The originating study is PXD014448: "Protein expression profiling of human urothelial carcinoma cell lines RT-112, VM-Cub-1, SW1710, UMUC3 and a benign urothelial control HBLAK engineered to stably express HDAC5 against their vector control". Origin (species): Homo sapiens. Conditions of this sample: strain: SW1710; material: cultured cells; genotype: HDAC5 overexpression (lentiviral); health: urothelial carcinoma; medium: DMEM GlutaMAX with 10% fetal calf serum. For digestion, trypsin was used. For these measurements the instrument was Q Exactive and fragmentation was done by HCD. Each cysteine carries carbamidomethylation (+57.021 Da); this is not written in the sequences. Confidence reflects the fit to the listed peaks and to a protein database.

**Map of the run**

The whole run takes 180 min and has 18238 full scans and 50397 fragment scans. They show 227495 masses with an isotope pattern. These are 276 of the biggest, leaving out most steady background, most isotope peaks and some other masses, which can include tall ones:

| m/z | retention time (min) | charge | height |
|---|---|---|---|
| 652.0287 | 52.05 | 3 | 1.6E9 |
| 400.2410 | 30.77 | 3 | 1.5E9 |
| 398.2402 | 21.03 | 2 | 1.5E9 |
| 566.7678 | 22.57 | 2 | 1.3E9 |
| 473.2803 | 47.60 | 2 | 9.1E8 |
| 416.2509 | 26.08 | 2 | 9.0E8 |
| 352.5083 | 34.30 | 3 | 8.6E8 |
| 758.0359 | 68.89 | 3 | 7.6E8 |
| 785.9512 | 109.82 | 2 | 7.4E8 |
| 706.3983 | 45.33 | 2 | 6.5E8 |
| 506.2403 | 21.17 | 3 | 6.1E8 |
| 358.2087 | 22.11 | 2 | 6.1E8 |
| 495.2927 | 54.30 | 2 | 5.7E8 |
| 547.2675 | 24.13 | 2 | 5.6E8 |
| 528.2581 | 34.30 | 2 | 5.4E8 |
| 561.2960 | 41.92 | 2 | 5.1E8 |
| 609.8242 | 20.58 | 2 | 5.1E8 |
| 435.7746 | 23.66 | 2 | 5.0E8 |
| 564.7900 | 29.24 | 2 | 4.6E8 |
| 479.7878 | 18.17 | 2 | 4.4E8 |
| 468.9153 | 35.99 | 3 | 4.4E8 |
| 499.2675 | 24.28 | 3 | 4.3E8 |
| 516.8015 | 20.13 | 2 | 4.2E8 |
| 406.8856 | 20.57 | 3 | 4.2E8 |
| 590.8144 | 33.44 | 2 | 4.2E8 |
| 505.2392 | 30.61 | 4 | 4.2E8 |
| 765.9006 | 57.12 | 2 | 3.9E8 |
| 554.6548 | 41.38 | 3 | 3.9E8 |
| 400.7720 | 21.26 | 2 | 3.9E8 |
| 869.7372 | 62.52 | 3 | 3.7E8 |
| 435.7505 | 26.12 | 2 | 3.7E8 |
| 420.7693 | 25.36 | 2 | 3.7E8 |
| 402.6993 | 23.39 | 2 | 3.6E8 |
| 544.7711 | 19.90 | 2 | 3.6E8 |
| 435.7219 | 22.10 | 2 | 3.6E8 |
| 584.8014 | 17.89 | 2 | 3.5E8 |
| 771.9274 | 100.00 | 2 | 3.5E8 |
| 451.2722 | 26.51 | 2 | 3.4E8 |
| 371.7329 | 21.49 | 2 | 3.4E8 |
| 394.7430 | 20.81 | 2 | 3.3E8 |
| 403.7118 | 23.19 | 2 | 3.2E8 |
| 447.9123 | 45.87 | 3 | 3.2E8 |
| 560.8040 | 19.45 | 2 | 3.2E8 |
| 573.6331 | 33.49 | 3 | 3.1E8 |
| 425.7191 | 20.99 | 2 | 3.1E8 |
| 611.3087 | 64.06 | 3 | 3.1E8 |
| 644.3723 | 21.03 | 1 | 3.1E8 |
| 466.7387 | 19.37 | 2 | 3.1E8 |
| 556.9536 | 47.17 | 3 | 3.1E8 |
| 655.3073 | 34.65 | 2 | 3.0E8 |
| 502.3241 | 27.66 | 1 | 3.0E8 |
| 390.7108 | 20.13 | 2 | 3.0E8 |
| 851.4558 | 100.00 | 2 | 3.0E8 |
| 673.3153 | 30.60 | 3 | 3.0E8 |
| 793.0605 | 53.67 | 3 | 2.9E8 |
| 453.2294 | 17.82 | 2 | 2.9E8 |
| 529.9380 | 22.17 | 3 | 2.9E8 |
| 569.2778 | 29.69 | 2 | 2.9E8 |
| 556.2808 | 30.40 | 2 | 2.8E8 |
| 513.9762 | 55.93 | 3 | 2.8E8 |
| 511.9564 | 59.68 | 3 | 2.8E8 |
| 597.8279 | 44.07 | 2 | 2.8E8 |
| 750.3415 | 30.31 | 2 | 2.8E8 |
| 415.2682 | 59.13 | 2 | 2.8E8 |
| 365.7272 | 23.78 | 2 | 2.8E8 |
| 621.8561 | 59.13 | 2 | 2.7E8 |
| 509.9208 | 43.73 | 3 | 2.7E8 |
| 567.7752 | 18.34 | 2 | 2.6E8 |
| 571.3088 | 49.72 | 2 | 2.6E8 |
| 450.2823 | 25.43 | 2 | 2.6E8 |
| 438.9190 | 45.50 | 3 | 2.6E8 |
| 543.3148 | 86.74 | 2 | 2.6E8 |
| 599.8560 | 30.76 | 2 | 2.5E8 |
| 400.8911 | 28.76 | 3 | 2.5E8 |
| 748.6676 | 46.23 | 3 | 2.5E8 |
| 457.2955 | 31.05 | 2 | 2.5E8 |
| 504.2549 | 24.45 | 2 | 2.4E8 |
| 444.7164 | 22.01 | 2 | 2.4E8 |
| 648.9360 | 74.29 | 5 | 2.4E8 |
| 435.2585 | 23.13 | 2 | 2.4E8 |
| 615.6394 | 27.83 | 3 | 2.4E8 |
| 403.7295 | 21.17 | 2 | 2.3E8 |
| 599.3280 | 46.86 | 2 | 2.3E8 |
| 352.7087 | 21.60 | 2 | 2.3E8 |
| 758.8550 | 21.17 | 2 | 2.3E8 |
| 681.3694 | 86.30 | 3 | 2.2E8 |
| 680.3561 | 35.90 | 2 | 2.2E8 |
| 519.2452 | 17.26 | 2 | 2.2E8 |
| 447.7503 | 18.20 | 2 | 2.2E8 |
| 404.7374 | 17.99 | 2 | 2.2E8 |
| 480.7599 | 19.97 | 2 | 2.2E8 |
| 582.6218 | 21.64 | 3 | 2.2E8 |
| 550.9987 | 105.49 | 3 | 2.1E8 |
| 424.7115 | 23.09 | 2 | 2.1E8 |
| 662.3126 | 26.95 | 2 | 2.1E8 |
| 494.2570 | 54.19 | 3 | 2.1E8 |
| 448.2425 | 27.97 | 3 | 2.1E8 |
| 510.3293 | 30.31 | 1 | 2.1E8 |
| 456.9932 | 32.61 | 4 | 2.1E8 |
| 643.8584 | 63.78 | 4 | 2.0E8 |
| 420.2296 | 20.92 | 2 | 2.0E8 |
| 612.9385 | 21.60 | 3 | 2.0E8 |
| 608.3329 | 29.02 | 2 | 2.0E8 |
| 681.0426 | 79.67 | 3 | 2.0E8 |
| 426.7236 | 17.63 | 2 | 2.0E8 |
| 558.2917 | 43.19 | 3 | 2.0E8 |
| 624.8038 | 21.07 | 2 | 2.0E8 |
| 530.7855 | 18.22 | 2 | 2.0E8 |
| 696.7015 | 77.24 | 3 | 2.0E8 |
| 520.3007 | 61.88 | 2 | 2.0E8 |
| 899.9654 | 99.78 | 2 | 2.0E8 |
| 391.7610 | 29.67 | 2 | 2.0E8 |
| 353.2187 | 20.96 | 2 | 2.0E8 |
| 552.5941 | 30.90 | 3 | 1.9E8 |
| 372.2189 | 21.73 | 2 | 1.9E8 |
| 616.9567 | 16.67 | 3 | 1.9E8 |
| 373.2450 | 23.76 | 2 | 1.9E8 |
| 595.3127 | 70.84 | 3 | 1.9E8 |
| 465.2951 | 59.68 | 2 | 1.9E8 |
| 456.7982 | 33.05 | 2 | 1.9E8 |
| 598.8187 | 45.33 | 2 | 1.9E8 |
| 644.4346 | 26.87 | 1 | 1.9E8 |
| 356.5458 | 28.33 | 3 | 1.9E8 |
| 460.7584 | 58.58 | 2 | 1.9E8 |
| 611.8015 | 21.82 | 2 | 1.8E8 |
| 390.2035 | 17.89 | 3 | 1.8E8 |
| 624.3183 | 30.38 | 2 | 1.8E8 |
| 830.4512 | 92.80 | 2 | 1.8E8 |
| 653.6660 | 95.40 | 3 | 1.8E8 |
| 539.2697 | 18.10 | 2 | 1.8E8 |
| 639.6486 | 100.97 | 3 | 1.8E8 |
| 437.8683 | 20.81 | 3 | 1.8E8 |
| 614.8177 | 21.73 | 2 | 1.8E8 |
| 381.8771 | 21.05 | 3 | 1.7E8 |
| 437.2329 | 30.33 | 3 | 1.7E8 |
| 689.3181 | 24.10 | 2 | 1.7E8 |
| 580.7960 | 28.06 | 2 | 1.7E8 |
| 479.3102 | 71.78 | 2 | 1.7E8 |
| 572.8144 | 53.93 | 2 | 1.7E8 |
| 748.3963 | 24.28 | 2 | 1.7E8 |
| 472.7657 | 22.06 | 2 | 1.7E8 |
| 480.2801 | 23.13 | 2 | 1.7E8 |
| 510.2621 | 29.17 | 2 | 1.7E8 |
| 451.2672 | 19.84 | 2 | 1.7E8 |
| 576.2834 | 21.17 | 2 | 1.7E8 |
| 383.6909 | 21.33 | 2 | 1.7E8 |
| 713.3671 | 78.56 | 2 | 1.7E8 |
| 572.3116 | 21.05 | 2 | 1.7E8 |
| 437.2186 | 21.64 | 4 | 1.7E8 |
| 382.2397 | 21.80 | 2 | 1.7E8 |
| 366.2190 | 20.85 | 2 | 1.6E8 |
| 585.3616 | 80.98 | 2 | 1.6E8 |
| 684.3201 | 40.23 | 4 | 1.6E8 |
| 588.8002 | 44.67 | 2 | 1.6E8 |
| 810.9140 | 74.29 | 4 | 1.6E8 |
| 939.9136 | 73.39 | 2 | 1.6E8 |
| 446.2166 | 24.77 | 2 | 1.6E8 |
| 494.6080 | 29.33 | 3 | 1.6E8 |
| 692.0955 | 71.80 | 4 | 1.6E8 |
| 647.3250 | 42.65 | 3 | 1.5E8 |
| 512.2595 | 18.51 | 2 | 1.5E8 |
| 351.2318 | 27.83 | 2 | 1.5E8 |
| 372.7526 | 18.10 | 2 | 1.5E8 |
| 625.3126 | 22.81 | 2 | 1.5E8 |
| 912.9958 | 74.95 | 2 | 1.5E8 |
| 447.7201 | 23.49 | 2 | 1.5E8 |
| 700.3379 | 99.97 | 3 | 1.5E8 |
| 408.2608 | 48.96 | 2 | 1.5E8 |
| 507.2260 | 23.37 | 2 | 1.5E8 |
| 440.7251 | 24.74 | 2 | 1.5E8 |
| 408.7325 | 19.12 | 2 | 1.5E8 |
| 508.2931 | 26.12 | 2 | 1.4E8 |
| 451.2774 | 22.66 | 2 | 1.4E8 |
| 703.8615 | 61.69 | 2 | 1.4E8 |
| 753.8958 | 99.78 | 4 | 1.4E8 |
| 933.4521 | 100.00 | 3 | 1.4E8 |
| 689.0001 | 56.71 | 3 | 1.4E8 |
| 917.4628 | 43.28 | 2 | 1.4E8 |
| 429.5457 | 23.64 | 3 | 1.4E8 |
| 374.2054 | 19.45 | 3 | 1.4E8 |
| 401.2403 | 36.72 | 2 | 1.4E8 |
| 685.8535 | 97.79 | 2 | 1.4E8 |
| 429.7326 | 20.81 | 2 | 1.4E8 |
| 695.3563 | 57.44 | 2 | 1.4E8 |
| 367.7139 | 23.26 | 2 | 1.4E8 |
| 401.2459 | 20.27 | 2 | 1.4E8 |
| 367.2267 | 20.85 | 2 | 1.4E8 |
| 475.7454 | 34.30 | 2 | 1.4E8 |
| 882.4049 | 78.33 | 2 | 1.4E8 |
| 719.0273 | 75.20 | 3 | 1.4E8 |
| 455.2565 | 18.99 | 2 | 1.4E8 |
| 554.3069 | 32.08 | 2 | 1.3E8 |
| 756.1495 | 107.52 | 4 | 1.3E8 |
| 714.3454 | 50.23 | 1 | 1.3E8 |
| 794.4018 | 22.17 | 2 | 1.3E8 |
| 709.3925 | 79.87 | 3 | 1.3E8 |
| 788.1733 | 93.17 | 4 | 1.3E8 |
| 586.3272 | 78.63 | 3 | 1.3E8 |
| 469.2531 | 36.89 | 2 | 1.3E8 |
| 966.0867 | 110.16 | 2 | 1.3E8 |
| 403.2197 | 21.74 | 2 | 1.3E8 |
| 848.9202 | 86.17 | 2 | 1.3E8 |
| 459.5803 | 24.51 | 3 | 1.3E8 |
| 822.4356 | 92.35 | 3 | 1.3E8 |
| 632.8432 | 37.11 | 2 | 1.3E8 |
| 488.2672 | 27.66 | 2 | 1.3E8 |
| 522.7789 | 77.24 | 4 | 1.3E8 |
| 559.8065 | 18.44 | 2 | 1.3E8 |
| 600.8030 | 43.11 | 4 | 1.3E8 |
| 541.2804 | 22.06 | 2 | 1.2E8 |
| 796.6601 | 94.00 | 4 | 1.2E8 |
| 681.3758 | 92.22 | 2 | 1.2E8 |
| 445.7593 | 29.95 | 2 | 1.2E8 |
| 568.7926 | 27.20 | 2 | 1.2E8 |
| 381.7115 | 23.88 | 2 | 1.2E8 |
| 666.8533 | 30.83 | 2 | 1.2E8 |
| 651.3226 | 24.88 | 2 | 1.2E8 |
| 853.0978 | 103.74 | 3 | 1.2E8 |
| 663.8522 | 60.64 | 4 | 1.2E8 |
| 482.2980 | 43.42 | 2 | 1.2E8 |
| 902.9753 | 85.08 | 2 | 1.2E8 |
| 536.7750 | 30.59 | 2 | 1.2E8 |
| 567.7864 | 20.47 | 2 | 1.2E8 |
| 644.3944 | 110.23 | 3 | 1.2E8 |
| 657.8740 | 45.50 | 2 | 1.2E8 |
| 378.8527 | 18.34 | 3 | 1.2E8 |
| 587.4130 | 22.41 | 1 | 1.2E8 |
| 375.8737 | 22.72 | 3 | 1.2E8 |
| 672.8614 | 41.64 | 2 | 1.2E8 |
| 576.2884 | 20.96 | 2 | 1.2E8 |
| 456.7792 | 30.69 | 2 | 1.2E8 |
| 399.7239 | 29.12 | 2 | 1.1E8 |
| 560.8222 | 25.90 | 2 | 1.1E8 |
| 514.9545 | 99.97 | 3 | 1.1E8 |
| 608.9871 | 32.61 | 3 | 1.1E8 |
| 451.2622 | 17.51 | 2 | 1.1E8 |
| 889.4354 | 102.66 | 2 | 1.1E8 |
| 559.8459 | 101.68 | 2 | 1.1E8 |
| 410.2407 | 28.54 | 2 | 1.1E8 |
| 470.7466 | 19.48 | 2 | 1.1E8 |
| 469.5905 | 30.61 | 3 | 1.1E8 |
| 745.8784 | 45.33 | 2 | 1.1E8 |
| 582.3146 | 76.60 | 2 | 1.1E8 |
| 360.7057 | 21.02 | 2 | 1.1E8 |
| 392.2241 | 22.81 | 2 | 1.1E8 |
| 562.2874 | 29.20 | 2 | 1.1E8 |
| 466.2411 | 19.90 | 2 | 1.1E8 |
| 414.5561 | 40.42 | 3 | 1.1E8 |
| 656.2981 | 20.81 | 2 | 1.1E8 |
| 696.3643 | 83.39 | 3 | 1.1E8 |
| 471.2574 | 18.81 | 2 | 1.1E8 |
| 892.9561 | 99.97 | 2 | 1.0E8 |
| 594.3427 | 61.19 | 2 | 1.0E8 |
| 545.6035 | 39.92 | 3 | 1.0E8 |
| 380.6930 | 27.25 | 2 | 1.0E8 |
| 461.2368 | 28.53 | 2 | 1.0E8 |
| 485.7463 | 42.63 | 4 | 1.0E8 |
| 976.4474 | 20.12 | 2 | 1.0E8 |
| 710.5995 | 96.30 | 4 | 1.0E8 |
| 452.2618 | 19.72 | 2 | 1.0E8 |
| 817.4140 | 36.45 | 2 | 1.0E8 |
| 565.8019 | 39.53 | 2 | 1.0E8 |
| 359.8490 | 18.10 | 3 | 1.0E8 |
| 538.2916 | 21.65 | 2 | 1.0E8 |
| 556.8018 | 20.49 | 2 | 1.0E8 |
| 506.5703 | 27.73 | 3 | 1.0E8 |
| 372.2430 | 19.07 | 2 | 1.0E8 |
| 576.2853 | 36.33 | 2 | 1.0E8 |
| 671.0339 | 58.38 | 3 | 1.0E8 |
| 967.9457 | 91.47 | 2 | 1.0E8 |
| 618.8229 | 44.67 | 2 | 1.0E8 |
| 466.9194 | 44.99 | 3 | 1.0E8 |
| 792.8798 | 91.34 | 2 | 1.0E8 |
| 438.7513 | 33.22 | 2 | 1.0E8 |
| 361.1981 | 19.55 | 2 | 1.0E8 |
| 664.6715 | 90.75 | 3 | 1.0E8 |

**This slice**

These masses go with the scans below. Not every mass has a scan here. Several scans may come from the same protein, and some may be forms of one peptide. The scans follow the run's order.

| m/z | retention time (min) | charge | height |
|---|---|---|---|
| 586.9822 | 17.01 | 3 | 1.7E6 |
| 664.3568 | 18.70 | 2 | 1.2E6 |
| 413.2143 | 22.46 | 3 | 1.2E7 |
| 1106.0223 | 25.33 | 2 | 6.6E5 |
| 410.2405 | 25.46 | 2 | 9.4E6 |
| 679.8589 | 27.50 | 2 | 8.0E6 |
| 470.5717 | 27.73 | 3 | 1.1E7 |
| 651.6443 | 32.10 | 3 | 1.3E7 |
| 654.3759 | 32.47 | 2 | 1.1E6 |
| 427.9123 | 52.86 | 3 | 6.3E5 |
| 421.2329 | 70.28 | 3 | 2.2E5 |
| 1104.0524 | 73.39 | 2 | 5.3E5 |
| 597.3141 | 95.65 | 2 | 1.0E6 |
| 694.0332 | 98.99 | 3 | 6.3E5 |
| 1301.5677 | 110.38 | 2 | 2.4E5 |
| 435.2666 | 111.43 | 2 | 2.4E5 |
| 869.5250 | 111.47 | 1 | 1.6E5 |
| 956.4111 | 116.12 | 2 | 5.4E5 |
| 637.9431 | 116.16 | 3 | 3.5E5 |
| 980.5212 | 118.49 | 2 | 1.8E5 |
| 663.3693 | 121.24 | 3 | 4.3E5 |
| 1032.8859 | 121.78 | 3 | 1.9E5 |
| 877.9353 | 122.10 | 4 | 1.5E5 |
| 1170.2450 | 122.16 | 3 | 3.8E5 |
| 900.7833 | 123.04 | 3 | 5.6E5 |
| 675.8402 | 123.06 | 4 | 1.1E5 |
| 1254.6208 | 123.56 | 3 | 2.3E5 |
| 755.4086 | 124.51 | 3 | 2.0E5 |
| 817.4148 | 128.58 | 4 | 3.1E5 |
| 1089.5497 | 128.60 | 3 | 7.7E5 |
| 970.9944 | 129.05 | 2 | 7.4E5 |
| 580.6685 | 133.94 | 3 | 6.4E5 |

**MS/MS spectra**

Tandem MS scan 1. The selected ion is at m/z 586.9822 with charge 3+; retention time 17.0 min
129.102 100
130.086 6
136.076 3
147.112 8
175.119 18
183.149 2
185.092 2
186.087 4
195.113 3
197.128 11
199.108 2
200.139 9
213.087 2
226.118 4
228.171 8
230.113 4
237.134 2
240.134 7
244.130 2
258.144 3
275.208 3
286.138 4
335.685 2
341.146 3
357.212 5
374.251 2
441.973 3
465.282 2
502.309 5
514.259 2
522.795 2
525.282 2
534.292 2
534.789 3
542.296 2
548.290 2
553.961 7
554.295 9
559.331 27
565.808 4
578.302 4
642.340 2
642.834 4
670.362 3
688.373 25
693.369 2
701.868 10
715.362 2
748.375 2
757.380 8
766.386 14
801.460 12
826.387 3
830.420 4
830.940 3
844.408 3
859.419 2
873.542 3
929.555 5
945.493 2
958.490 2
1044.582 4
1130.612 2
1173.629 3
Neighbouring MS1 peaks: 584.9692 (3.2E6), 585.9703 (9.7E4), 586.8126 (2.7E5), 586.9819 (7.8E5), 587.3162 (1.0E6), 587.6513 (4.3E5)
Peptide: KVPAESM[+15.9949]PTLTPAFPR selected as M+1 (60%)
Annotated peaks:
* 175.119 = y1
* 228.171 = b2
* 335.685 = y6-H2O 2+
* 688.373 = y6
* 757.380 = y14-NH3 2+
* 801.460 = y7

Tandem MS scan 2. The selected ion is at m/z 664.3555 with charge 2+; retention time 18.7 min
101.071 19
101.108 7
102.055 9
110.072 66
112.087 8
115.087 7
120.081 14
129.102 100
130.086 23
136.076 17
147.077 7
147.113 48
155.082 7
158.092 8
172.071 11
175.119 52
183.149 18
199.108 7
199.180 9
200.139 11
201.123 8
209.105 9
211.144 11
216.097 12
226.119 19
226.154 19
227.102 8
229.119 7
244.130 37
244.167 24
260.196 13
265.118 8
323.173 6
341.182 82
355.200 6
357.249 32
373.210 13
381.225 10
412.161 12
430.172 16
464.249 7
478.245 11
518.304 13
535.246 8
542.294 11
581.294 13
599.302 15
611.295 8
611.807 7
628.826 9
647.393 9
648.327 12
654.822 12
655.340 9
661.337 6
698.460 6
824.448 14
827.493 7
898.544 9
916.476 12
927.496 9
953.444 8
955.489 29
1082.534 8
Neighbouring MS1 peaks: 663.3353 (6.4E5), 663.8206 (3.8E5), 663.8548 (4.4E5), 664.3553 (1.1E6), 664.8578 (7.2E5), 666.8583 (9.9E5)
Peptide: EYHAEGGKVPIK (99%)
Annotated peaks:
* 101.108 = Imm-K
* 102.055 = a1
* 110.072 = Imm-H
* 129.102 = y1-H2O
* 130.086 = y1-NH3
* 136.076 = Imm-Y
* 147.113 = y1
* 260.196 = y2
* 265.118 = a2
* 357.249 = y3
* 412.161 = b3-H2O
* 430.172 = b3
* 518.304 = y10 2+
* 655.340 = precursor-H2O 2+
* 698.460 = y7
* 827.493 = y8
* 898.544 = y9
* 953.444 = b9-H2O

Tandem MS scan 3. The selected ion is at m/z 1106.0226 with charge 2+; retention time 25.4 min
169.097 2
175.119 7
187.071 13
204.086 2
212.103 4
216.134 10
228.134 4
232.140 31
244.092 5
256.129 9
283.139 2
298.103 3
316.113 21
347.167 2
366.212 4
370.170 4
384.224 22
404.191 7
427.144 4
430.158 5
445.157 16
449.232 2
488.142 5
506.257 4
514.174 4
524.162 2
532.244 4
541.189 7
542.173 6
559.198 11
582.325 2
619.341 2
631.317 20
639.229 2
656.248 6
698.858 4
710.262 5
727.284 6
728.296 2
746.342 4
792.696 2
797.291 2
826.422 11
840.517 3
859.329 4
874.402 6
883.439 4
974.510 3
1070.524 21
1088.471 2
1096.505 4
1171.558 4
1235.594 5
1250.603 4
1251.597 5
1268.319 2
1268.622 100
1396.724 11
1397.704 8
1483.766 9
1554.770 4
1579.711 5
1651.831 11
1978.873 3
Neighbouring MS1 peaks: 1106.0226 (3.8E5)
Peptide: [+43.0058]-SGEENPASKPTPVQDVQGDGR (85%)
Annotated peaks:
* 169.097 = internal PA
* 175.119 = y1
* 187.071 = internal GE
* 212.103 = internal NP
* 216.134 = internal SK
* 228.134 = internal VQ
* 232.140 = y2
* 244.092 = internal EN
* 256.129 = internal PAS
* 283.139 = internal NPA
* 298.103 = internal GEE-H2O
* 316.113 = internal GEE
* 347.167 = y3
* 370.170 = internal NPAS
* 384.224 = internal PASK
* 404.191 = y4
* 430.158 = internal GEEN
* 532.244 = y5
* 582.325 = internal PASKPT
* 631.317 = y6
* 639.229 = b6-H2O
* 698.858 = y13 2+
* 710.262 = b7-H2O
* 728.296 = b7
* 746.342 = y7
* 797.291 = b8-H2O
* 826.422 = y16 2+
* 874.402 = y8
* 883.439 = y17 2+
* 1070.524 = y10
* 1171.558 = y11
* 1250.603 = y12-H2O
* 1251.597 = y12-NH3
* 1268.622 = y12
* 1396.724 = y13
* 1483.766 = y14
* 1554.770 = y15
* 1651.831 = y16

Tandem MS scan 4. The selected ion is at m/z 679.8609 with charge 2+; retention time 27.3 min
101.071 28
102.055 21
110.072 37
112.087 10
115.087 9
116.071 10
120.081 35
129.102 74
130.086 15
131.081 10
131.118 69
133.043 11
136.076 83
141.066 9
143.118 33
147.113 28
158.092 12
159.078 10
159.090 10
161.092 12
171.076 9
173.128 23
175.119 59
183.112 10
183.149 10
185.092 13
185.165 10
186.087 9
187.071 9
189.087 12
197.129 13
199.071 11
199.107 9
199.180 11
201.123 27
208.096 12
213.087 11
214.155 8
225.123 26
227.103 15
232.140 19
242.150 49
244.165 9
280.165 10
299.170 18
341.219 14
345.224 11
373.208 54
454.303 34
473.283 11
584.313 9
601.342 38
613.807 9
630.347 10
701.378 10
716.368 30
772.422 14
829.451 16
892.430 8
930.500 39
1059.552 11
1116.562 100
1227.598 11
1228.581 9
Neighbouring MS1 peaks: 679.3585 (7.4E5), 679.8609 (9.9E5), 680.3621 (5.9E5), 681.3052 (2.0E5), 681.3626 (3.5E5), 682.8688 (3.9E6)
Peptide: ISDTGLAAGTVPEK (90%)
Annotated peaks:
* 102.055 = Imm-E
* 129.102 = y1-H2O
* 130.086 = y1-NH3
* 147.113 = y1
* 173.128 = a2
* 183.112 = b2-H2O
* 201.123 = b2
* 373.208 = y3
* 630.347 = y6
* 701.378 = y7
* 772.422 = y8
Probable co-eluting peptide: LQGETLDQQLGR/2 at m/z 679.36, with y1 175.119, y2 232.140, b2 242.150, b3 299.170, y3 345.224, y4 473.283, y5 601.342, y6 716.368, y7 829.451, y8 930.500, y10 1116.562

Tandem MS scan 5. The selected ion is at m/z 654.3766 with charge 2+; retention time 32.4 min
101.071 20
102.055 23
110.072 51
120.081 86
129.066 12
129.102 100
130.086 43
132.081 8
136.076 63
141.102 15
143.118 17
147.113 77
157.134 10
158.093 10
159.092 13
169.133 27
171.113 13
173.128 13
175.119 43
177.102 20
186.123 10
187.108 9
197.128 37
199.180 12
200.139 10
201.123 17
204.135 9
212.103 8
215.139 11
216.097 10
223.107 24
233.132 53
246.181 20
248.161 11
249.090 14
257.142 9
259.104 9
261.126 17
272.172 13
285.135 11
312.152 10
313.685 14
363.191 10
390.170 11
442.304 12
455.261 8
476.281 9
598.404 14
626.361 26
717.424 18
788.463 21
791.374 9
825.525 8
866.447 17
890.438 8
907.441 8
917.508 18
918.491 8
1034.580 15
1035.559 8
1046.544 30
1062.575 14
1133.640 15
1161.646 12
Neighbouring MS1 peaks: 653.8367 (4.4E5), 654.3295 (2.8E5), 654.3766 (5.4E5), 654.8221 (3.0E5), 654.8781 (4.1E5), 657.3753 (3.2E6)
Peptide: [-17.0265]-QLSGNNIRPVVK (99%)
Annotated peaks:
* 101.071 = Imm-Q
* 129.102 = y1-H2O
* 130.086 = y1-NH3
* 147.113 = y1
* 197.128 = a2
* 246.181 = y2
* 259.104 = internal SGN
* 312.152 = b3
* 442.304 = y4
* 598.404 = y5
* 825.525 = y7
* 866.447 = b8
* 1034.580 = a10
* 1062.575 = b10
* 1133.640 = a11
* 1161.646 = b11

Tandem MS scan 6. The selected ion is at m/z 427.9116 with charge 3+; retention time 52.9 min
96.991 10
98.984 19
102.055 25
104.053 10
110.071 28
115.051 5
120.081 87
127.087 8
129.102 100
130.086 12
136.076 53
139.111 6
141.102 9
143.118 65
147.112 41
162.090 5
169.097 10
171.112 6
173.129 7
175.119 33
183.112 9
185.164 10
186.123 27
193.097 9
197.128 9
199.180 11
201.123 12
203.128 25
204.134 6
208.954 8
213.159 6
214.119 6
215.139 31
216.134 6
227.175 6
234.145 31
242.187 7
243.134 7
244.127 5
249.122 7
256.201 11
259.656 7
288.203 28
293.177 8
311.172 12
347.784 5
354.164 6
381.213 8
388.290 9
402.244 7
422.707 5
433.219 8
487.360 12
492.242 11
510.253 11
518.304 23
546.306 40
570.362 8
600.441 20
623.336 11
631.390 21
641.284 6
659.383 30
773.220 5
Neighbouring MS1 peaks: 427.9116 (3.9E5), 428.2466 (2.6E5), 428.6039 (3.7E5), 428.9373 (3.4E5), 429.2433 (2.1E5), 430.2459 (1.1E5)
Peptide: FRELIIEFSK (99%)
Annotated peaks:
* 102.055 = Imm-E
* 120.081 = Imm-F
* 129.102 = y1-H2O
* 130.086 = y1-NH3
* 147.112 = y1
* 216.134 = y2-H2O
* 234.145 = y2
* 381.213 = y3
* 433.219 = b3
* 492.242 = y4-H2O
* 510.253 = y4
* 518.304 = a4
* 546.306 = b4
* 623.336 = y5
* 631.390 = a5
* 659.383 = b5

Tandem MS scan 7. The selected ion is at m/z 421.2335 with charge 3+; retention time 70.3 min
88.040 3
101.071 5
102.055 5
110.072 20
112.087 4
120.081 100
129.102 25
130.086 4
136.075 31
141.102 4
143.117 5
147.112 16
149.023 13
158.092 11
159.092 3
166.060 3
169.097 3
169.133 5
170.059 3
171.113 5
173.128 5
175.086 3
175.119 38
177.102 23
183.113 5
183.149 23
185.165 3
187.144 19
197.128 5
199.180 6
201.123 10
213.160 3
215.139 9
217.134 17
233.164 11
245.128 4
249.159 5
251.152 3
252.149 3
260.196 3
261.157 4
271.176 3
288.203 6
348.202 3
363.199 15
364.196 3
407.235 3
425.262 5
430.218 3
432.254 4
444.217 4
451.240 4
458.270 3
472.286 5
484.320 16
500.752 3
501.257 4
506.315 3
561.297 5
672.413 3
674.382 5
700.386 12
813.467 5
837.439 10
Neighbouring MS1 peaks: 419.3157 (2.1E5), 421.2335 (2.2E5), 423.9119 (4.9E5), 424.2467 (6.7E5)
Peptide: GFPFLFQHIR (98%)
Annotated peaks:
* 101.071 = Imm-Q
* 110.072 = Imm-H
* 112.087 = Imm-R-NH3
* 120.081 = Imm-F
* 158.092 = y1-NH3
* 175.119 = y1
* 177.102 = a2
* 271.176 = y2-NH3
* 288.203 = y2
* 407.235 = y6 2+
* 425.262 = y3
* 700.386 = y5
* 813.467 = y6
* 837.439 = b7

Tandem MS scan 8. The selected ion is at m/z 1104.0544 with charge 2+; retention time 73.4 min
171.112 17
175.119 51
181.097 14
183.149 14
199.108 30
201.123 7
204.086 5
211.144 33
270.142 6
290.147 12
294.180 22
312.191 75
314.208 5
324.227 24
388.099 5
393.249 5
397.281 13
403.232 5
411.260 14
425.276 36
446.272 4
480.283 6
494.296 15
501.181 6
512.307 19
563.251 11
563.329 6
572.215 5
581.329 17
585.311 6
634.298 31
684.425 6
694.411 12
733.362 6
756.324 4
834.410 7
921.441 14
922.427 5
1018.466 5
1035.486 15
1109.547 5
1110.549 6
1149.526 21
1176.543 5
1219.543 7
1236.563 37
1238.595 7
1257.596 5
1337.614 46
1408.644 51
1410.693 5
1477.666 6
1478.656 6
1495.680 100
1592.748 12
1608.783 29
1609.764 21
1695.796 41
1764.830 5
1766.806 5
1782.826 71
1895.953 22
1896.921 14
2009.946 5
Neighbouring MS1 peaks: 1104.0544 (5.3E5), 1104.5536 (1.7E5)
Peptide: TPLLSSLSATSNNSTVACIDR (99%)
Annotated peaks:
* 171.112 = a2
* 175.119 = y1
* 181.097 = b2-H2O
* 183.149 = internal PL-CO
* 199.108 = b2
* 201.123 = internal LS
* 211.144 = internal PL
* 290.147 = y2
* 294.180 = b3-H2O
* 312.191 = b3
* 314.208 = internal LLS
* 324.227 = internal PLL
* 397.281 = a4
* 403.232 = y3
* 411.260 = internal PLLS
* 425.276 = b4
* 494.296 = b5-H2O
* 512.307 = b5
* 581.329 = b6-H2O
* 634.298 = y5
* 694.411 = b7-H2O
* 733.362 = y6
* 834.410 = y7
* 921.441 = y8
* 1018.466 = y9-NH3
* 1035.486 = y9
* 1149.526 = y10
* 1219.543 = y11-NH3
* 1236.563 = y11
* 1337.614 = y12
* 1408.644 = y13
* 1477.666 = y14-H2O
* 1478.656 = y14-NH3
* 1495.680 = y14
* 1695.796 = y16
* 1764.830 = y17-H2O
* 1782.826 = y17

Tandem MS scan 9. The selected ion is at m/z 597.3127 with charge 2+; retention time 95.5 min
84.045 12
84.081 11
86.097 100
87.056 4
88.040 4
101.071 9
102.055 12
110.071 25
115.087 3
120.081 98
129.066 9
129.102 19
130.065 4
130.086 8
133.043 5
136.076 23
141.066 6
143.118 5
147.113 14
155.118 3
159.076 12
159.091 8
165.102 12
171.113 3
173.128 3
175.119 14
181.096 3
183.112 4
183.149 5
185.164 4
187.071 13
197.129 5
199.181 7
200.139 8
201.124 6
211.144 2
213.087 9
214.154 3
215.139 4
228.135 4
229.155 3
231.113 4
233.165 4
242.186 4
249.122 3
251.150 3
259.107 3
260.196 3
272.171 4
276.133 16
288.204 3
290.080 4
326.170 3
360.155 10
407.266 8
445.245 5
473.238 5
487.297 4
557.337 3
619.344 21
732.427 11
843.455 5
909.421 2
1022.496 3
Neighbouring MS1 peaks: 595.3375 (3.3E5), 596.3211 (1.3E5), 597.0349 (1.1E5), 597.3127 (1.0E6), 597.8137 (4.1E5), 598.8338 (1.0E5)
Peptide: GEFQLPDFLK (99%)
Annotated peaks:
* 84.045 = Imm-E-H2O
* 84.081 = Imm-K-NH3
* 86.097 = Imm-L/I
* 88.040 = Imm-D
* 101.071 = Imm-Q
* 102.055 = Imm-E
* 120.081 = Imm-F
* 129.102 = y1-H2O
* 130.086 = y1-NH3
* 147.113 = y1
* 159.076 = a2
* 183.149 = internal LP-CO
* 187.071 = b2
* 211.144 = internal LP
* 213.087 = internal PD
* 242.186 = y2-H2O
* 260.196 = y2
* 276.133 = internal FQ
* 326.170 = internal LPD
* 360.155 = internal PDF
* 407.266 = y3
* 473.238 = internal LPDF
* 619.344 = y5
* 732.427 = y6
* 843.455 = y7-NH3

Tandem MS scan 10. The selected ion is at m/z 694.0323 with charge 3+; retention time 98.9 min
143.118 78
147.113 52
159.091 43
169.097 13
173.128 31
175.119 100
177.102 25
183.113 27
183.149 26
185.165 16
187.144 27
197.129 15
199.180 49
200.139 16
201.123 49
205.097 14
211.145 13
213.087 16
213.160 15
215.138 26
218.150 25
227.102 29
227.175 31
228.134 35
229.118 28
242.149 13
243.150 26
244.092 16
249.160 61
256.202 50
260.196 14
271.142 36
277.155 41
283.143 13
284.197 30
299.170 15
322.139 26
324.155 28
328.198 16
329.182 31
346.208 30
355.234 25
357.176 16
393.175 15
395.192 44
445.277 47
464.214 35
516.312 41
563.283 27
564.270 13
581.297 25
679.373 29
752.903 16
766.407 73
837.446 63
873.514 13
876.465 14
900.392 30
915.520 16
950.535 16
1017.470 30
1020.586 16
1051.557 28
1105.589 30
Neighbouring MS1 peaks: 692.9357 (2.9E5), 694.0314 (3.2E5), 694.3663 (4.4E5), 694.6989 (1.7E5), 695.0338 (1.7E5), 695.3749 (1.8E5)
Peptide: IYCPPEASVLLASYAVQAK (99%)
Annotated peaks:
* 147.113 = y1
* 200.139 = y2-H2O
* 201.123 = y2-NH3
* 218.150 = y2
* 249.160 = a2
* 277.155 = b2
* 299.170 = internal AVQ
* 322.139 = internal ASY
* 324.155 = internal PPE
* 328.198 = y3-H2O
* 329.182 = y3-NH3
* 346.208 = y3
* 393.175 = internal ASYA
* 395.192 = internal PPEA
* 445.277 = y4
* 516.312 = y5
* 679.373 = y6
* 766.407 = y7
* 837.446 = y8
* 900.392 = b8-H2O
* 950.535 = y9
* 1017.470 = b9

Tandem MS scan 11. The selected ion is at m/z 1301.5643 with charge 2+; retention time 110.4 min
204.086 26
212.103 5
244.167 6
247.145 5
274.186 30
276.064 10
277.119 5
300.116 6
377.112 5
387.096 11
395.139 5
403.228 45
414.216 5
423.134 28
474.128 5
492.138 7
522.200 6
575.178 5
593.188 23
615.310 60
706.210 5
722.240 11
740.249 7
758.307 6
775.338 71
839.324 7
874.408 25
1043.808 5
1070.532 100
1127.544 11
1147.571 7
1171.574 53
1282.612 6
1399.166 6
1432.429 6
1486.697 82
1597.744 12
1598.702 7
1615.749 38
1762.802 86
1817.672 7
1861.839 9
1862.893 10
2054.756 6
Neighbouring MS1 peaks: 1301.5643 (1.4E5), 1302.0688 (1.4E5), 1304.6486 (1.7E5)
Peptide: unknown
Some peaks fit a peptide that may have been co-isolated: TSECDFVFEWETPVVCPDEVR/2 at m/z 1301.07, with y2 274.186, y3 403.228, b5 593.188, y5 615.310, y6 775.338, b7 839.324, y7 874.408, y9 1070.532, y10 1171.574, y12 1486.697, y13 1615.749, y14 1762.802

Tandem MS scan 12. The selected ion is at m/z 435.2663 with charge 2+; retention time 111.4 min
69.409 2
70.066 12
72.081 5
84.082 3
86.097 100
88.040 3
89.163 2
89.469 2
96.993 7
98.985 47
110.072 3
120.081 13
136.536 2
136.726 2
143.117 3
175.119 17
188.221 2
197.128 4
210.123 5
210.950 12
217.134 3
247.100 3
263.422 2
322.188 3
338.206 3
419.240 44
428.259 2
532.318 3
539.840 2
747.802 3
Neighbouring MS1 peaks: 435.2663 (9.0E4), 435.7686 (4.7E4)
Peptide: [-17.0265]-QILLPFR (98%)
Annotated peaks:
* 70.066 = Imm-P
* 86.097 = Imm-L/I
* 120.081 = Imm-F
* 175.119 = y1
* 197.128 = a2
* 322.188 = y2
* 338.206 = b3
* 419.240 = y3
* 532.318 = y4

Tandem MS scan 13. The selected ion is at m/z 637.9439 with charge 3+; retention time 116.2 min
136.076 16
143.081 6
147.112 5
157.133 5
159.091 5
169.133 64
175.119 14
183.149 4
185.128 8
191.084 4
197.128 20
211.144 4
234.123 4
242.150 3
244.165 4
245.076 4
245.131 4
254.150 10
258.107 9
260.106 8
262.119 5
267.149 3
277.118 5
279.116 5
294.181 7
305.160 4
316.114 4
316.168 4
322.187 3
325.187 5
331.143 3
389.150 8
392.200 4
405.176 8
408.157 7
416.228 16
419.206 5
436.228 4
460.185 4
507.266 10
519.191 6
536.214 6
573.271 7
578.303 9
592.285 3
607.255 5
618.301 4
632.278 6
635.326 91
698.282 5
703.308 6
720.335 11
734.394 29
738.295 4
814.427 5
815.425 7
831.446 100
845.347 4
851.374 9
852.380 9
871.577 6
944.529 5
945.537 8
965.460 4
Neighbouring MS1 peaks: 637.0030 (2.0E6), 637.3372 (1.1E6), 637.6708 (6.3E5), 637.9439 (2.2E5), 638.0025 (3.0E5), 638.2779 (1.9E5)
Peptide: NFDEALVDYFCDEFK (90%)
Annotated peaks:
* 136.076 = Imm-Y
* 147.112 = y1
* 234.123 = a2
* 262.119 = b2
* 294.181 = y2
* 698.282 = y5
* 845.347 = y6

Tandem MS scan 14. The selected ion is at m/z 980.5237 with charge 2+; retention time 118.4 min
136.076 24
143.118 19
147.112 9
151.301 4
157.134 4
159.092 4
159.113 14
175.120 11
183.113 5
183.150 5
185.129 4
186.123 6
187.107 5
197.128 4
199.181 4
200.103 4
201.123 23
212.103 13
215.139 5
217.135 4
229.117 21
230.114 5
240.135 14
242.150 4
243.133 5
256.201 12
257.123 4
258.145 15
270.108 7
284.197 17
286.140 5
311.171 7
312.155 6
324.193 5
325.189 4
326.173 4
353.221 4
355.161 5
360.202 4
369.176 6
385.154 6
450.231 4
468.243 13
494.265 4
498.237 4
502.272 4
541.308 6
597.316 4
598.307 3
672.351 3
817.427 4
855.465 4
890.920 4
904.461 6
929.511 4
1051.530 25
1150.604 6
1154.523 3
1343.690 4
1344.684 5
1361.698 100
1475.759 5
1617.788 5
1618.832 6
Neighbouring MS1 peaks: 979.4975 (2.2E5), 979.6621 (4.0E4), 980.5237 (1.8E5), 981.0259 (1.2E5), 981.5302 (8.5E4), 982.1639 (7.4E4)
Peptide: EVLGSLPNVFSALCLNAR (99%)
Annotated peaks:
* 157.134 = internal AL-CO
* 175.120 = y1
* 185.129 = internal AL
* 201.123 = a2
* 212.103 = internal PN
* 229.117 = b2
* 240.135 = internal LGS-H2O
* 258.145 = internal LGS
* 311.171 = internal PNV
* 324.193 = b3-H2O
* 325.189 = internal LPN
* 360.202 = y3
* 468.243 = b5-H2O
* 672.351 = y12-H2O 2+
* 817.427 = y7
* 904.461 = y8
* 1051.530 = y9
* 1150.604 = y10
* 1343.690 = y12-H2O
* 1344.684 = y12-NH3
* 1361.698 = y12
* 1618.832 = y15

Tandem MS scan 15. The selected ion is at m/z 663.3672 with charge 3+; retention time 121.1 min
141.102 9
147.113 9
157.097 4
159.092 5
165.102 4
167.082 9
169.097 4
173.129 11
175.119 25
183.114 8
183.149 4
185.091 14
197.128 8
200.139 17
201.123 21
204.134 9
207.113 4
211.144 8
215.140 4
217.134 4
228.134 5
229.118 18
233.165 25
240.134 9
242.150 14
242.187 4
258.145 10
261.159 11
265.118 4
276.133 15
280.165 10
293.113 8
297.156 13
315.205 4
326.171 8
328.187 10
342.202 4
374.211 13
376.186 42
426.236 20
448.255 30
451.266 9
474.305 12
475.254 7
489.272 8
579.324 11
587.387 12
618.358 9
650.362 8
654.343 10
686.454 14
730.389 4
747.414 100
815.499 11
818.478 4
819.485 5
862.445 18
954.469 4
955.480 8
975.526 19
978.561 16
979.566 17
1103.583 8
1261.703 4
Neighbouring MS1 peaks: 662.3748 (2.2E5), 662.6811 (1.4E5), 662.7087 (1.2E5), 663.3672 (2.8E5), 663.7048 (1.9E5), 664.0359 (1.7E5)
Peptide: FLDLVPSLQLDPAQIYR (99%)
Annotated peaks:
* 175.119 = y1
* 233.165 = a2
* 261.159 = b2
* 297.156 = internal PAQ
* 326.171 = internal LDP
* 328.187 = internal DLV
* 342.202 = internal LDL
* 374.211 = y6 2+
* 376.186 = b3
* 426.236 = internal PSLQ
* 451.266 = y3
* 489.272 = b4
* 579.324 = y4
* 650.362 = y5
* 654.343 = internal PSLQLD
* 730.389 = y6-NH3
* 747.414 = y6
* 862.445 = y7
* 975.526 = y8
* 1103.583 = y9
Probable co-eluting peptide: FQLTDCQIYEVLSVIR/3 at m/z 662.02, with b2 276.133, y4 474.305, y5 587.387, y6 686.454, y7 815.499, y8 978.561

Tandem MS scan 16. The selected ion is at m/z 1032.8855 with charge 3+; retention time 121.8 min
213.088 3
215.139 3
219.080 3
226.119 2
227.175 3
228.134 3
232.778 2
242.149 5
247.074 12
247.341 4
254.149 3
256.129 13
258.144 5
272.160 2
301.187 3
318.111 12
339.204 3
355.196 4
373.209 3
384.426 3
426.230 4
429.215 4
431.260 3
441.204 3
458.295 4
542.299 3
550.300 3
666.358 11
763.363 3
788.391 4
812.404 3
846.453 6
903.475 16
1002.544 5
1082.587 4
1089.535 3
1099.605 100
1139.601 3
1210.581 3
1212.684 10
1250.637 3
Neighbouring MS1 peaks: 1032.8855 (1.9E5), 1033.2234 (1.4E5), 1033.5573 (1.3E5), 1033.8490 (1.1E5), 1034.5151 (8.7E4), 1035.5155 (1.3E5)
Peptide: EM[+15.9949]KQLQVLLLENNPLQSPPAQICTKGK selected as M+3 (15%); or EM[+15.9949]KQLQVLLLEN[+0.9840]NPLQSPPAQICTKGK selected as M+2 (10%); or EM[+15.9949]KQLQVLLLENN[+0.9840]PLQSPPAQICTKGK selected as M+2 (5%); or EM[+15.9949]KQLQ[+0.9840]VLLLENNPLQSPPAQICTKGK selected as M+2 (5%)
Annotated peaks (first sequence):
* 213.088 = b2-CH4SO
* 227.175 = internal LL
* 228.134 = internal QV
* 242.149 = internal QL
* 339.204 = internal PLQ
* 550.300 = y10 2+
* 1002.544 = y9
* 1082.587 = b9-NH3
* 1099.605 = b9
* 1212.684 = b10

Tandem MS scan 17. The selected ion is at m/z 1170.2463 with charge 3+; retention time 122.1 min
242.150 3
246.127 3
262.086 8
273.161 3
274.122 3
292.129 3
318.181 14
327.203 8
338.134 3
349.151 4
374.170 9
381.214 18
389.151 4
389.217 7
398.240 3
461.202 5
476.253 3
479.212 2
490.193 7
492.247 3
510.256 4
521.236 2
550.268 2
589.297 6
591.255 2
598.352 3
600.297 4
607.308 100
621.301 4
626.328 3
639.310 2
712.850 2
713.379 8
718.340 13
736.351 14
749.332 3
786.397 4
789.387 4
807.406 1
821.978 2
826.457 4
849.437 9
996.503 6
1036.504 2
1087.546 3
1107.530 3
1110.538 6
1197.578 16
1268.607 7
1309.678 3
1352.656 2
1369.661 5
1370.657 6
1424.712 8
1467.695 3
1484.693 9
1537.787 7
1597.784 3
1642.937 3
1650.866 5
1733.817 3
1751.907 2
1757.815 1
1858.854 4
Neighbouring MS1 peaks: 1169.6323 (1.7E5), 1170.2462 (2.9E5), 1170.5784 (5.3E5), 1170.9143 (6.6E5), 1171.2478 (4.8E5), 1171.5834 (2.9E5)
Peptide: GFLASYSVIDKQDLITCLDTASNFLEPEFSK (99%)
Annotated peaks:
* 246.127 = internal CL-CO
* 262.086 = internal TC
* 274.122 = internal CL
* 318.181 = b3
* 338.134 = internal SYS
* 349.151 = internal SNF
* 374.170 = internal PEF
* 381.214 = y3
* 389.151 = internal CLD
* 389.217 = b4
* 461.202 = internal PEFS
* 476.253 = b5
* 490.193 = internal TCLD
* 492.247 = y4-H2O
* 510.256 = y4
* 589.297 = y5-H2O
* 607.308 = y5
* 621.301 = b6-H2O
* 639.310 = b6
* 712.850 = b13 2+
* 718.340 = y6-H2O
* 736.351 = y6
* 807.406 = b8-H2O
* 849.437 = y7
* 996.503 = y8
* 1110.538 = y9
* 1197.578 = y10
* 1268.607 = y11
* 1309.678 = b12
* 1352.656 = y12-NH3
* 1369.661 = y12
* 1370.657 = y12 iso1
* 1424.712 = b13
* 1484.693 = y13
* 1537.787 = b14
* 1597.784 = y14
* 1650.866 = b15
* 1751.907 = b16
* 1757.815 = y15
* 1858.854 = y16

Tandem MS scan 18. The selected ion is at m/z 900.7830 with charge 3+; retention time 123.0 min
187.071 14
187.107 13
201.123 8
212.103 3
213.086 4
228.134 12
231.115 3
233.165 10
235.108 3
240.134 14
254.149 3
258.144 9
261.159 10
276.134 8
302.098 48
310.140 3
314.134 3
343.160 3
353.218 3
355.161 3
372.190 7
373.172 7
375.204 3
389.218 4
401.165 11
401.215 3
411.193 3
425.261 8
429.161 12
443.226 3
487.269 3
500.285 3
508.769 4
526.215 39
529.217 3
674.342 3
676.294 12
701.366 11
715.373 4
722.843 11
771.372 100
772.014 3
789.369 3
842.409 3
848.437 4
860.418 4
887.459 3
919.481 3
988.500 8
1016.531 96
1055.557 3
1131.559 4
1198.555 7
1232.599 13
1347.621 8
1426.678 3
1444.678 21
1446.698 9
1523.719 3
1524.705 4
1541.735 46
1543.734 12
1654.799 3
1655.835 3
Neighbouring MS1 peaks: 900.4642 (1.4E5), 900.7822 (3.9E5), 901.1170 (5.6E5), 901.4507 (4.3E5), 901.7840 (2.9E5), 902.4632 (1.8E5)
Peptide: DADVQFLASVLPPDTDPAFFEHLR (99%)
Annotated peaks:
* 187.071 = b2
* 187.107 = internal SV
* 213.086 = internal PD
* 228.134 = internal VQ
* 233.165 = internal FL-CO
* 240.134 = internal ASV-H2O
* 258.144 = internal ASV
* 261.159 = internal FL
* 276.134 = internal QF
* 302.098 = b3
* 310.140 = internal PPD
* 314.134 = internal PDT
* 343.160 = internal DVQ
* 373.172 = a4
* 375.204 = internal VQF
* 389.218 = internal QFL
* 401.165 = b4
* 425.261 = y3
* 429.161 = internal PDTD
* 508.769 = y8 2+
* 526.215 = internal PPDTD
* 529.217 = b5
* 676.294 = b6
* 701.366 = y5
* 722.843 = y12 2+
* 771.372 = y13 2+
* 789.369 = b7
* 842.409 = b8-H2O
* 848.437 = y6
* 860.418 = b8
* 919.481 = y7
* 1016.531 = y8
* 1131.559 = y9
* 1198.555 = b22-NH3 2+
* 1232.599 = y10
* 1347.621 = y11
* 1426.678 = y12-H2O
* 1444.678 = y12
* 1523.719 = y13-H2O
* 1524.705 = y13-NH3
* 1541.735 = y13
* 1654.799 = y14

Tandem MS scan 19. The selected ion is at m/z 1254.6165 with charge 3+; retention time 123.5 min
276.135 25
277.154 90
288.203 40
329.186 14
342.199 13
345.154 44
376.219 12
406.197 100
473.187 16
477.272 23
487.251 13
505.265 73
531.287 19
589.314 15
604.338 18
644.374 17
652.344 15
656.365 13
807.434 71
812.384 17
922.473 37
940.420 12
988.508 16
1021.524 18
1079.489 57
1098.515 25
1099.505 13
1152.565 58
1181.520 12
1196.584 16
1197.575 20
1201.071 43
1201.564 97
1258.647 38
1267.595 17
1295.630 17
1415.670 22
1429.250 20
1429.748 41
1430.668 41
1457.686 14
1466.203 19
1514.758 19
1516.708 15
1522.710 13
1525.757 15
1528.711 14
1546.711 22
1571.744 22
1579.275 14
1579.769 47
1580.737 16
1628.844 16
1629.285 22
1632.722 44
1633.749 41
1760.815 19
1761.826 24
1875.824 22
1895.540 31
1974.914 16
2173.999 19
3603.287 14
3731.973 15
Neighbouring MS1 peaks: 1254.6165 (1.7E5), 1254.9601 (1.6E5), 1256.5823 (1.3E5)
Peptide: YLEVVLNTLQ[+0.9840]QASQAQVDKSDYDMVDYLNELR (30%); or YLEVVLNTLQQ[+0.9840]ASQAQVDKSDYDMVDYLNELR (30%); or YLEVVLNTLQQASQ[+0.9840]AQVDKSDYDMVDYLNELR (20%); or YLEVVLN[+0.9840]TLQQASQAQVDKSDYDMVDYLNELR (5%)
Annotated peaks (first sequence):
* 277.154 = b2
* 288.203 = y2
* 406.197 = b3
* 477.272 = a4
* 487.251 = b4-H2O
* 505.265 = b4
* 531.287 = y4
* 604.338 = b5
* 644.374 = y5
* 807.434 = y6
* 922.473 = y7
* 1021.524 = y8
* 1152.565 = y9
* 1267.595 = y10
* 1415.670 = y24 2+
* 1430.668 = y11
* 1457.686 = y25-NH3 2+
* 1466.203 = y25 2+
* 1579.769 = y27 2+
* 1629.285 = y28 2+
* 1632.722 = y13
* 1760.815 = y14
* 1761.826 = y14 iso1
* 1875.824 = y15
* 1974.914 = y16
* 2173.999 = y18

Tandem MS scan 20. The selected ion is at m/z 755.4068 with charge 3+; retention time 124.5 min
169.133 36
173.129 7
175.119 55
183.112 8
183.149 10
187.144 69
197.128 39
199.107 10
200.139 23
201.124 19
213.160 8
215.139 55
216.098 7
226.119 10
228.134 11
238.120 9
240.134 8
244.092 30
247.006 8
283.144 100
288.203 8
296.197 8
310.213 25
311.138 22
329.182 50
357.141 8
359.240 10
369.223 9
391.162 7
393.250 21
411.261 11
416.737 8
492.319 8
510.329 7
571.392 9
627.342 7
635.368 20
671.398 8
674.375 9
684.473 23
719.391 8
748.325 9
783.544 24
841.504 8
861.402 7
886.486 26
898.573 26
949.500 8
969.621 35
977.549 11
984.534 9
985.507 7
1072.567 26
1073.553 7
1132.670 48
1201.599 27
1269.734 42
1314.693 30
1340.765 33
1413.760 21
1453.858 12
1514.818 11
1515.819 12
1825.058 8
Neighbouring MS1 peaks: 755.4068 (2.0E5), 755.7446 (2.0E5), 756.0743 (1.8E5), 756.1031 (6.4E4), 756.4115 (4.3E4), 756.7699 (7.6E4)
Peptide: YFNEGTVLAHYADVLGLLLR (99%)
Annotated peaks:
* 175.119 = y1
* 283.144 = a2
* 288.203 = y2
* 311.138 = b2
* 391.162 = internal FNE
* 571.392 = y5
* 635.368 = y11 2+
* 684.473 = y6
* 783.544 = y7
* 898.573 = y8
* 977.549 = y18 2+
* 1132.670 = y10
* 1269.734 = y11
* 1340.765 = y12
* 1453.858 = y13

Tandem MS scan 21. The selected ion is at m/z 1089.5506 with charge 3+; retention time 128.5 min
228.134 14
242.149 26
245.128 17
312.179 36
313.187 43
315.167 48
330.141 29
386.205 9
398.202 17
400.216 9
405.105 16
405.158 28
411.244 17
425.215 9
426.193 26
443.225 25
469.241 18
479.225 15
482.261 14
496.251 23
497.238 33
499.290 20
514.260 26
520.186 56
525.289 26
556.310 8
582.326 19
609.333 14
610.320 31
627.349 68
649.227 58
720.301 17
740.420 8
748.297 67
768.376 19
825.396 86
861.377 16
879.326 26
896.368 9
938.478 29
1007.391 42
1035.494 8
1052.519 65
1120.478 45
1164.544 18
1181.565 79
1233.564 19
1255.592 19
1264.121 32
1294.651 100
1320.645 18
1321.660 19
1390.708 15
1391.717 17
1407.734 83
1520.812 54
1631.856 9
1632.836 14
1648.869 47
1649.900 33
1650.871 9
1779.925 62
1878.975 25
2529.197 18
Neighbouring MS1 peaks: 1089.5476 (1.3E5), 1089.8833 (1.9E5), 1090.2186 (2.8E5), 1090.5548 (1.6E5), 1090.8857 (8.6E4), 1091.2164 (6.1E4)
Peptide: ALQSNIIPFCDEVMQLLLENLGNENVHR (99%)
Annotated peaks:
* 228.134 = internal NI
* 242.149 = internal LQ
* 245.128 = internal PF
* 312.179 = y2
* 313.187 = b3
* 315.167 = internal SNI
* 330.141 = internal QSN
* 400.216 = b4
* 405.105 = internal CDE
* 405.158 = internal PFC
* 411.244 = y3
* 443.225 = internal LQSN
* 496.251 = b5-H2O
* 497.238 = b5-NH3
* 514.260 = b5
* 520.186 = internal PFCD
* 525.289 = y4
* 609.333 = b6-H2O
* 610.320 = b6-NH3
* 627.349 = b6
* 649.227 = internal PFCDE
* 740.420 = b7
* 748.297 = internal PFCDEV
* 768.376 = y6
* 825.396 = y7
* 938.478 = y8
* 1035.494 = y9-NH3
* 1052.519 = y9
* 1164.544 = y10-NH3
* 1181.565 = y10
* 1255.592 = y21-NH3 2+
* 1264.121 = y21 2+
* 1294.651 = y11
* 1320.645 = y22 2+
* 1390.708 = y12-NH3
* 1391.717 = y12-NH3 iso1
* 1407.734 = y12
* 1520.812 = y13
* 1631.856 = y14-NH3
* 1648.869 = y14
* 1779.925 = y15
* 1878.975 = y16

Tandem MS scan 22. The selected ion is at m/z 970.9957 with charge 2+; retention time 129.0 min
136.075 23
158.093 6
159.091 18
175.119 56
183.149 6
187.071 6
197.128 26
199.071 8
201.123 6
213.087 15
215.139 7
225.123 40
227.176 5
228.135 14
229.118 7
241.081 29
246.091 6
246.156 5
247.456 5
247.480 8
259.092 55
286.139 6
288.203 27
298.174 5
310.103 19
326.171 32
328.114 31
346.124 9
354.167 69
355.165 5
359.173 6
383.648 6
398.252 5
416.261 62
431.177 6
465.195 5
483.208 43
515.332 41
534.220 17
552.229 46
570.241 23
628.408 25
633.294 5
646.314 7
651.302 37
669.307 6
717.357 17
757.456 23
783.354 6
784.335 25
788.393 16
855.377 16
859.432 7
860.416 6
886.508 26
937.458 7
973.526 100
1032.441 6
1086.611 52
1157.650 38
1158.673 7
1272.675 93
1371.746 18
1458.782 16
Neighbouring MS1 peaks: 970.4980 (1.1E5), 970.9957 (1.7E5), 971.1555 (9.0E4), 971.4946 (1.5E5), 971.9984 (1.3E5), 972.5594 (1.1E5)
Peptide: [-17.0265]-QLEESVDALSEELVQLR (99%)
Annotated peaks:
* 158.093 = y1-NH3
* 175.119 = y1
* 187.071 = internal DA
* 197.128 = a2
* 201.123 = internal LS
* 225.123 = b2
* 228.135 = internal VQ
* 241.081 = internal EE-H2O
* 259.092 = internal EE
* 286.139 = internal VDA
* 288.203 = y2
* 326.171 = a3
* 328.114 = internal EES-H2O
* 346.124 = internal EES
* 354.167 = b3
* 398.252 = y3-H2O
* 416.261 = y3
* 431.177 = internal ESVD
* 465.195 = b4-H2O
* 483.208 = b4
* 515.332 = y4
* 552.229 = b5-H2O
* 570.241 = b5
* 628.408 = y5
* 651.302 = b6-H2O
* 669.307 = b6
* 757.456 = y6
* 784.335 = b7
* 855.377 = b8
* 886.508 = y7
* 973.526 = y8
* 1086.611 = y9
* 1157.650 = y10
* 1272.675 = y11
* 1371.746 = y12
* 1458.782 = y13

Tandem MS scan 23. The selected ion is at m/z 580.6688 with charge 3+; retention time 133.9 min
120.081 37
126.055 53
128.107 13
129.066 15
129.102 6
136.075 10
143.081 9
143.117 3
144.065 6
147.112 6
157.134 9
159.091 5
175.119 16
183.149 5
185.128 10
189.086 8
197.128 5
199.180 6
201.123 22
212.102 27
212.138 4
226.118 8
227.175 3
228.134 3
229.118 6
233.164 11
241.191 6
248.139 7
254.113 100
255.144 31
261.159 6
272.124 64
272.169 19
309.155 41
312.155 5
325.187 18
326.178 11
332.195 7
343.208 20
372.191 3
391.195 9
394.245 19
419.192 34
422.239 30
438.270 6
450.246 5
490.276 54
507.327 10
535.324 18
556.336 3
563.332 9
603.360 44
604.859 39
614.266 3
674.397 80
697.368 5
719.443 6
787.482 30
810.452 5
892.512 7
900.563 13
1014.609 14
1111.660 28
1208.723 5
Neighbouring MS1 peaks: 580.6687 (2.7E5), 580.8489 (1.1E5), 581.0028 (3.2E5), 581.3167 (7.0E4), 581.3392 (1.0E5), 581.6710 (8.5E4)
Peptide: [+42.0106]-TQFLPPNLLALFAPR (99%)
Annotated peaks:
* 120.081 = Imm-F
* 144.065 = b1
* 157.134 = internal LA-CO
* 175.119 = y1
* 185.128 = internal LA
* 199.180 = internal LL-CO
* 212.102 = internal PN
* 227.175 = internal LL
* 228.134 = internal NL
* 233.164 = internal FL-CO
* 254.113 = b2-H2O
* 255.144 = y2-NH3
* 261.159 = internal FL
* 272.124 = b2
* 272.169 = y2
* 309.155 = internal PPN
* 325.187 = internal PNL
* 326.178 = y3-NH3
* 332.195 = internal ALF
* 343.208 = y3
* 391.195 = a3
* 394.245 = y7 2+
* 419.192 = b3
* 422.239 = internal LPPN
* 438.270 = internal PNLL
* 490.276 = y4
* 535.324 = internal PPNLL
* 556.336 = y10 2+
* 603.360 = y5
* 604.859 = y11 2+
* 674.397 = y6
* 787.482 = y7
* 900.563 = y8
* 1014.609 = y9
* 1111.660 = y10
* 1208.723 = y11

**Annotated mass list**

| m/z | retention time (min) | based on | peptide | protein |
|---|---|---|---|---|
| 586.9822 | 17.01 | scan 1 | KVPAESM[+15.9949]PTLTPAFPR selected as M+1 (uncertain) | KDM3B, if the peptide is right |
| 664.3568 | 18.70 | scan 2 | EYHAEGGKVPIK | EGFR |
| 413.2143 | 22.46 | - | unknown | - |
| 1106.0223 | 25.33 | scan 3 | [+43.0058]-SGEENPASKPTPVQDVQGDGR | PAFAH1B3 |
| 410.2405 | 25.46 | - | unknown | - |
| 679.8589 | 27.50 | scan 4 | ISDTGLAAGTVPEK | KDM3B |
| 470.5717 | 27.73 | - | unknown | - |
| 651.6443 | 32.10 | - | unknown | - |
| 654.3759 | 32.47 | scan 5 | [-17.0265]-QLSGNNIRPVVK | MYOF |
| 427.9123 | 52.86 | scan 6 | FRELIIEFSK | EGFR |
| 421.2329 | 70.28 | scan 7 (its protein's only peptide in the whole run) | GFPFLFQHIR | USP34 (rests on one peptide) |
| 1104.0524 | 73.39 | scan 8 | TPLLSSLSATSNNSTVACIDR | EGFR |
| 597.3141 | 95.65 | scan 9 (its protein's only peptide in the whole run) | GEFQLPDFLK | TPST1 (rests on one peptide) |
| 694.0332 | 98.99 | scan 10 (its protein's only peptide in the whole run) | IYCPPEASVLLASYAVQAK | NF2 (rests on one peptide) |
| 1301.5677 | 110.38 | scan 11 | unknown | - |
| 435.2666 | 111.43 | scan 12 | [-17.0265]-QILLPFR | OGDH (or a close relative) |
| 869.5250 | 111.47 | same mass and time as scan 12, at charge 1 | [-17.0265]-QILLPFR | OGDH (or a close relative) |
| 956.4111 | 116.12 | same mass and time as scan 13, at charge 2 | NFDEALVDYFCDEFK | HSPA4L |
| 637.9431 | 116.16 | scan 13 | NFDEALVDYFCDEFK | HSPA4L |
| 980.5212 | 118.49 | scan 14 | EVLGSLPNVFSALCLNAR | HUWE1 |
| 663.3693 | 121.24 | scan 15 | FLDLVPSLQLDPAQIYR | APOBEC3B (or a close relative) |
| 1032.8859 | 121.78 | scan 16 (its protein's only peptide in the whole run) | EM[+15.9949]KQLQVLLLENNPLQSPPAQICTKGK selected as M+3 (only a guess) | LRCH1, if the peptide is right (rests on one peptide) |
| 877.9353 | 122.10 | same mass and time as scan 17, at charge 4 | GFLASYSVIDKQDLITCLDTASNFLEPEFSK | DCBLD2 |
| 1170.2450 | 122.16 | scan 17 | GFLASYSVIDKQDLITCLDTASNFLEPEFSK | DCBLD2 |
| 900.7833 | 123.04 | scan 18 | DADVQFLASVLPPDTDPAFFEHLR | NAPRT |
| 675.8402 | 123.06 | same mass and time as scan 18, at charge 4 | DADVQFLASVLPPDTDPAFFEHLR | NAPRT |
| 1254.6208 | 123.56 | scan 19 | YLEVVLNTLQ[+0.9840]QASQAQVDKSDYDMVDYLNELR (site uncertain) | KPNB1 |
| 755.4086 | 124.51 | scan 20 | YFNEGTVLAHYADVLGLLLR | HLTF |
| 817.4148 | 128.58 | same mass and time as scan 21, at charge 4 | ALQSNIIPFCDEVMQLLLENLGNENVHR | KPNB1 |
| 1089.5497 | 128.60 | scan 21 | ALQSNIIPFCDEVMQLLLENLGNENVHR | KPNB1 |
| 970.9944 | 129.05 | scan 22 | [-17.0265]-QLEESVDALSEELVQLR | KIF5B |
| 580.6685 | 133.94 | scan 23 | [+42.0106]-TQFLPPNLLALFAPR | SNRNP70 |

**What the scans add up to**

- Scans 2, 6 and 8: 3 peptides of Epidermal growth factor receptor (EGFR, P00533). These scans cover residues 868-879, 961-970 and 1032-1052 of its 1210 residues.
- Scans 19 and 21: 2 peptides of Importin subunit beta-1 (KPNB1, Q14974). These scans cover residues 680-707 and 731-762 of its 876 residues.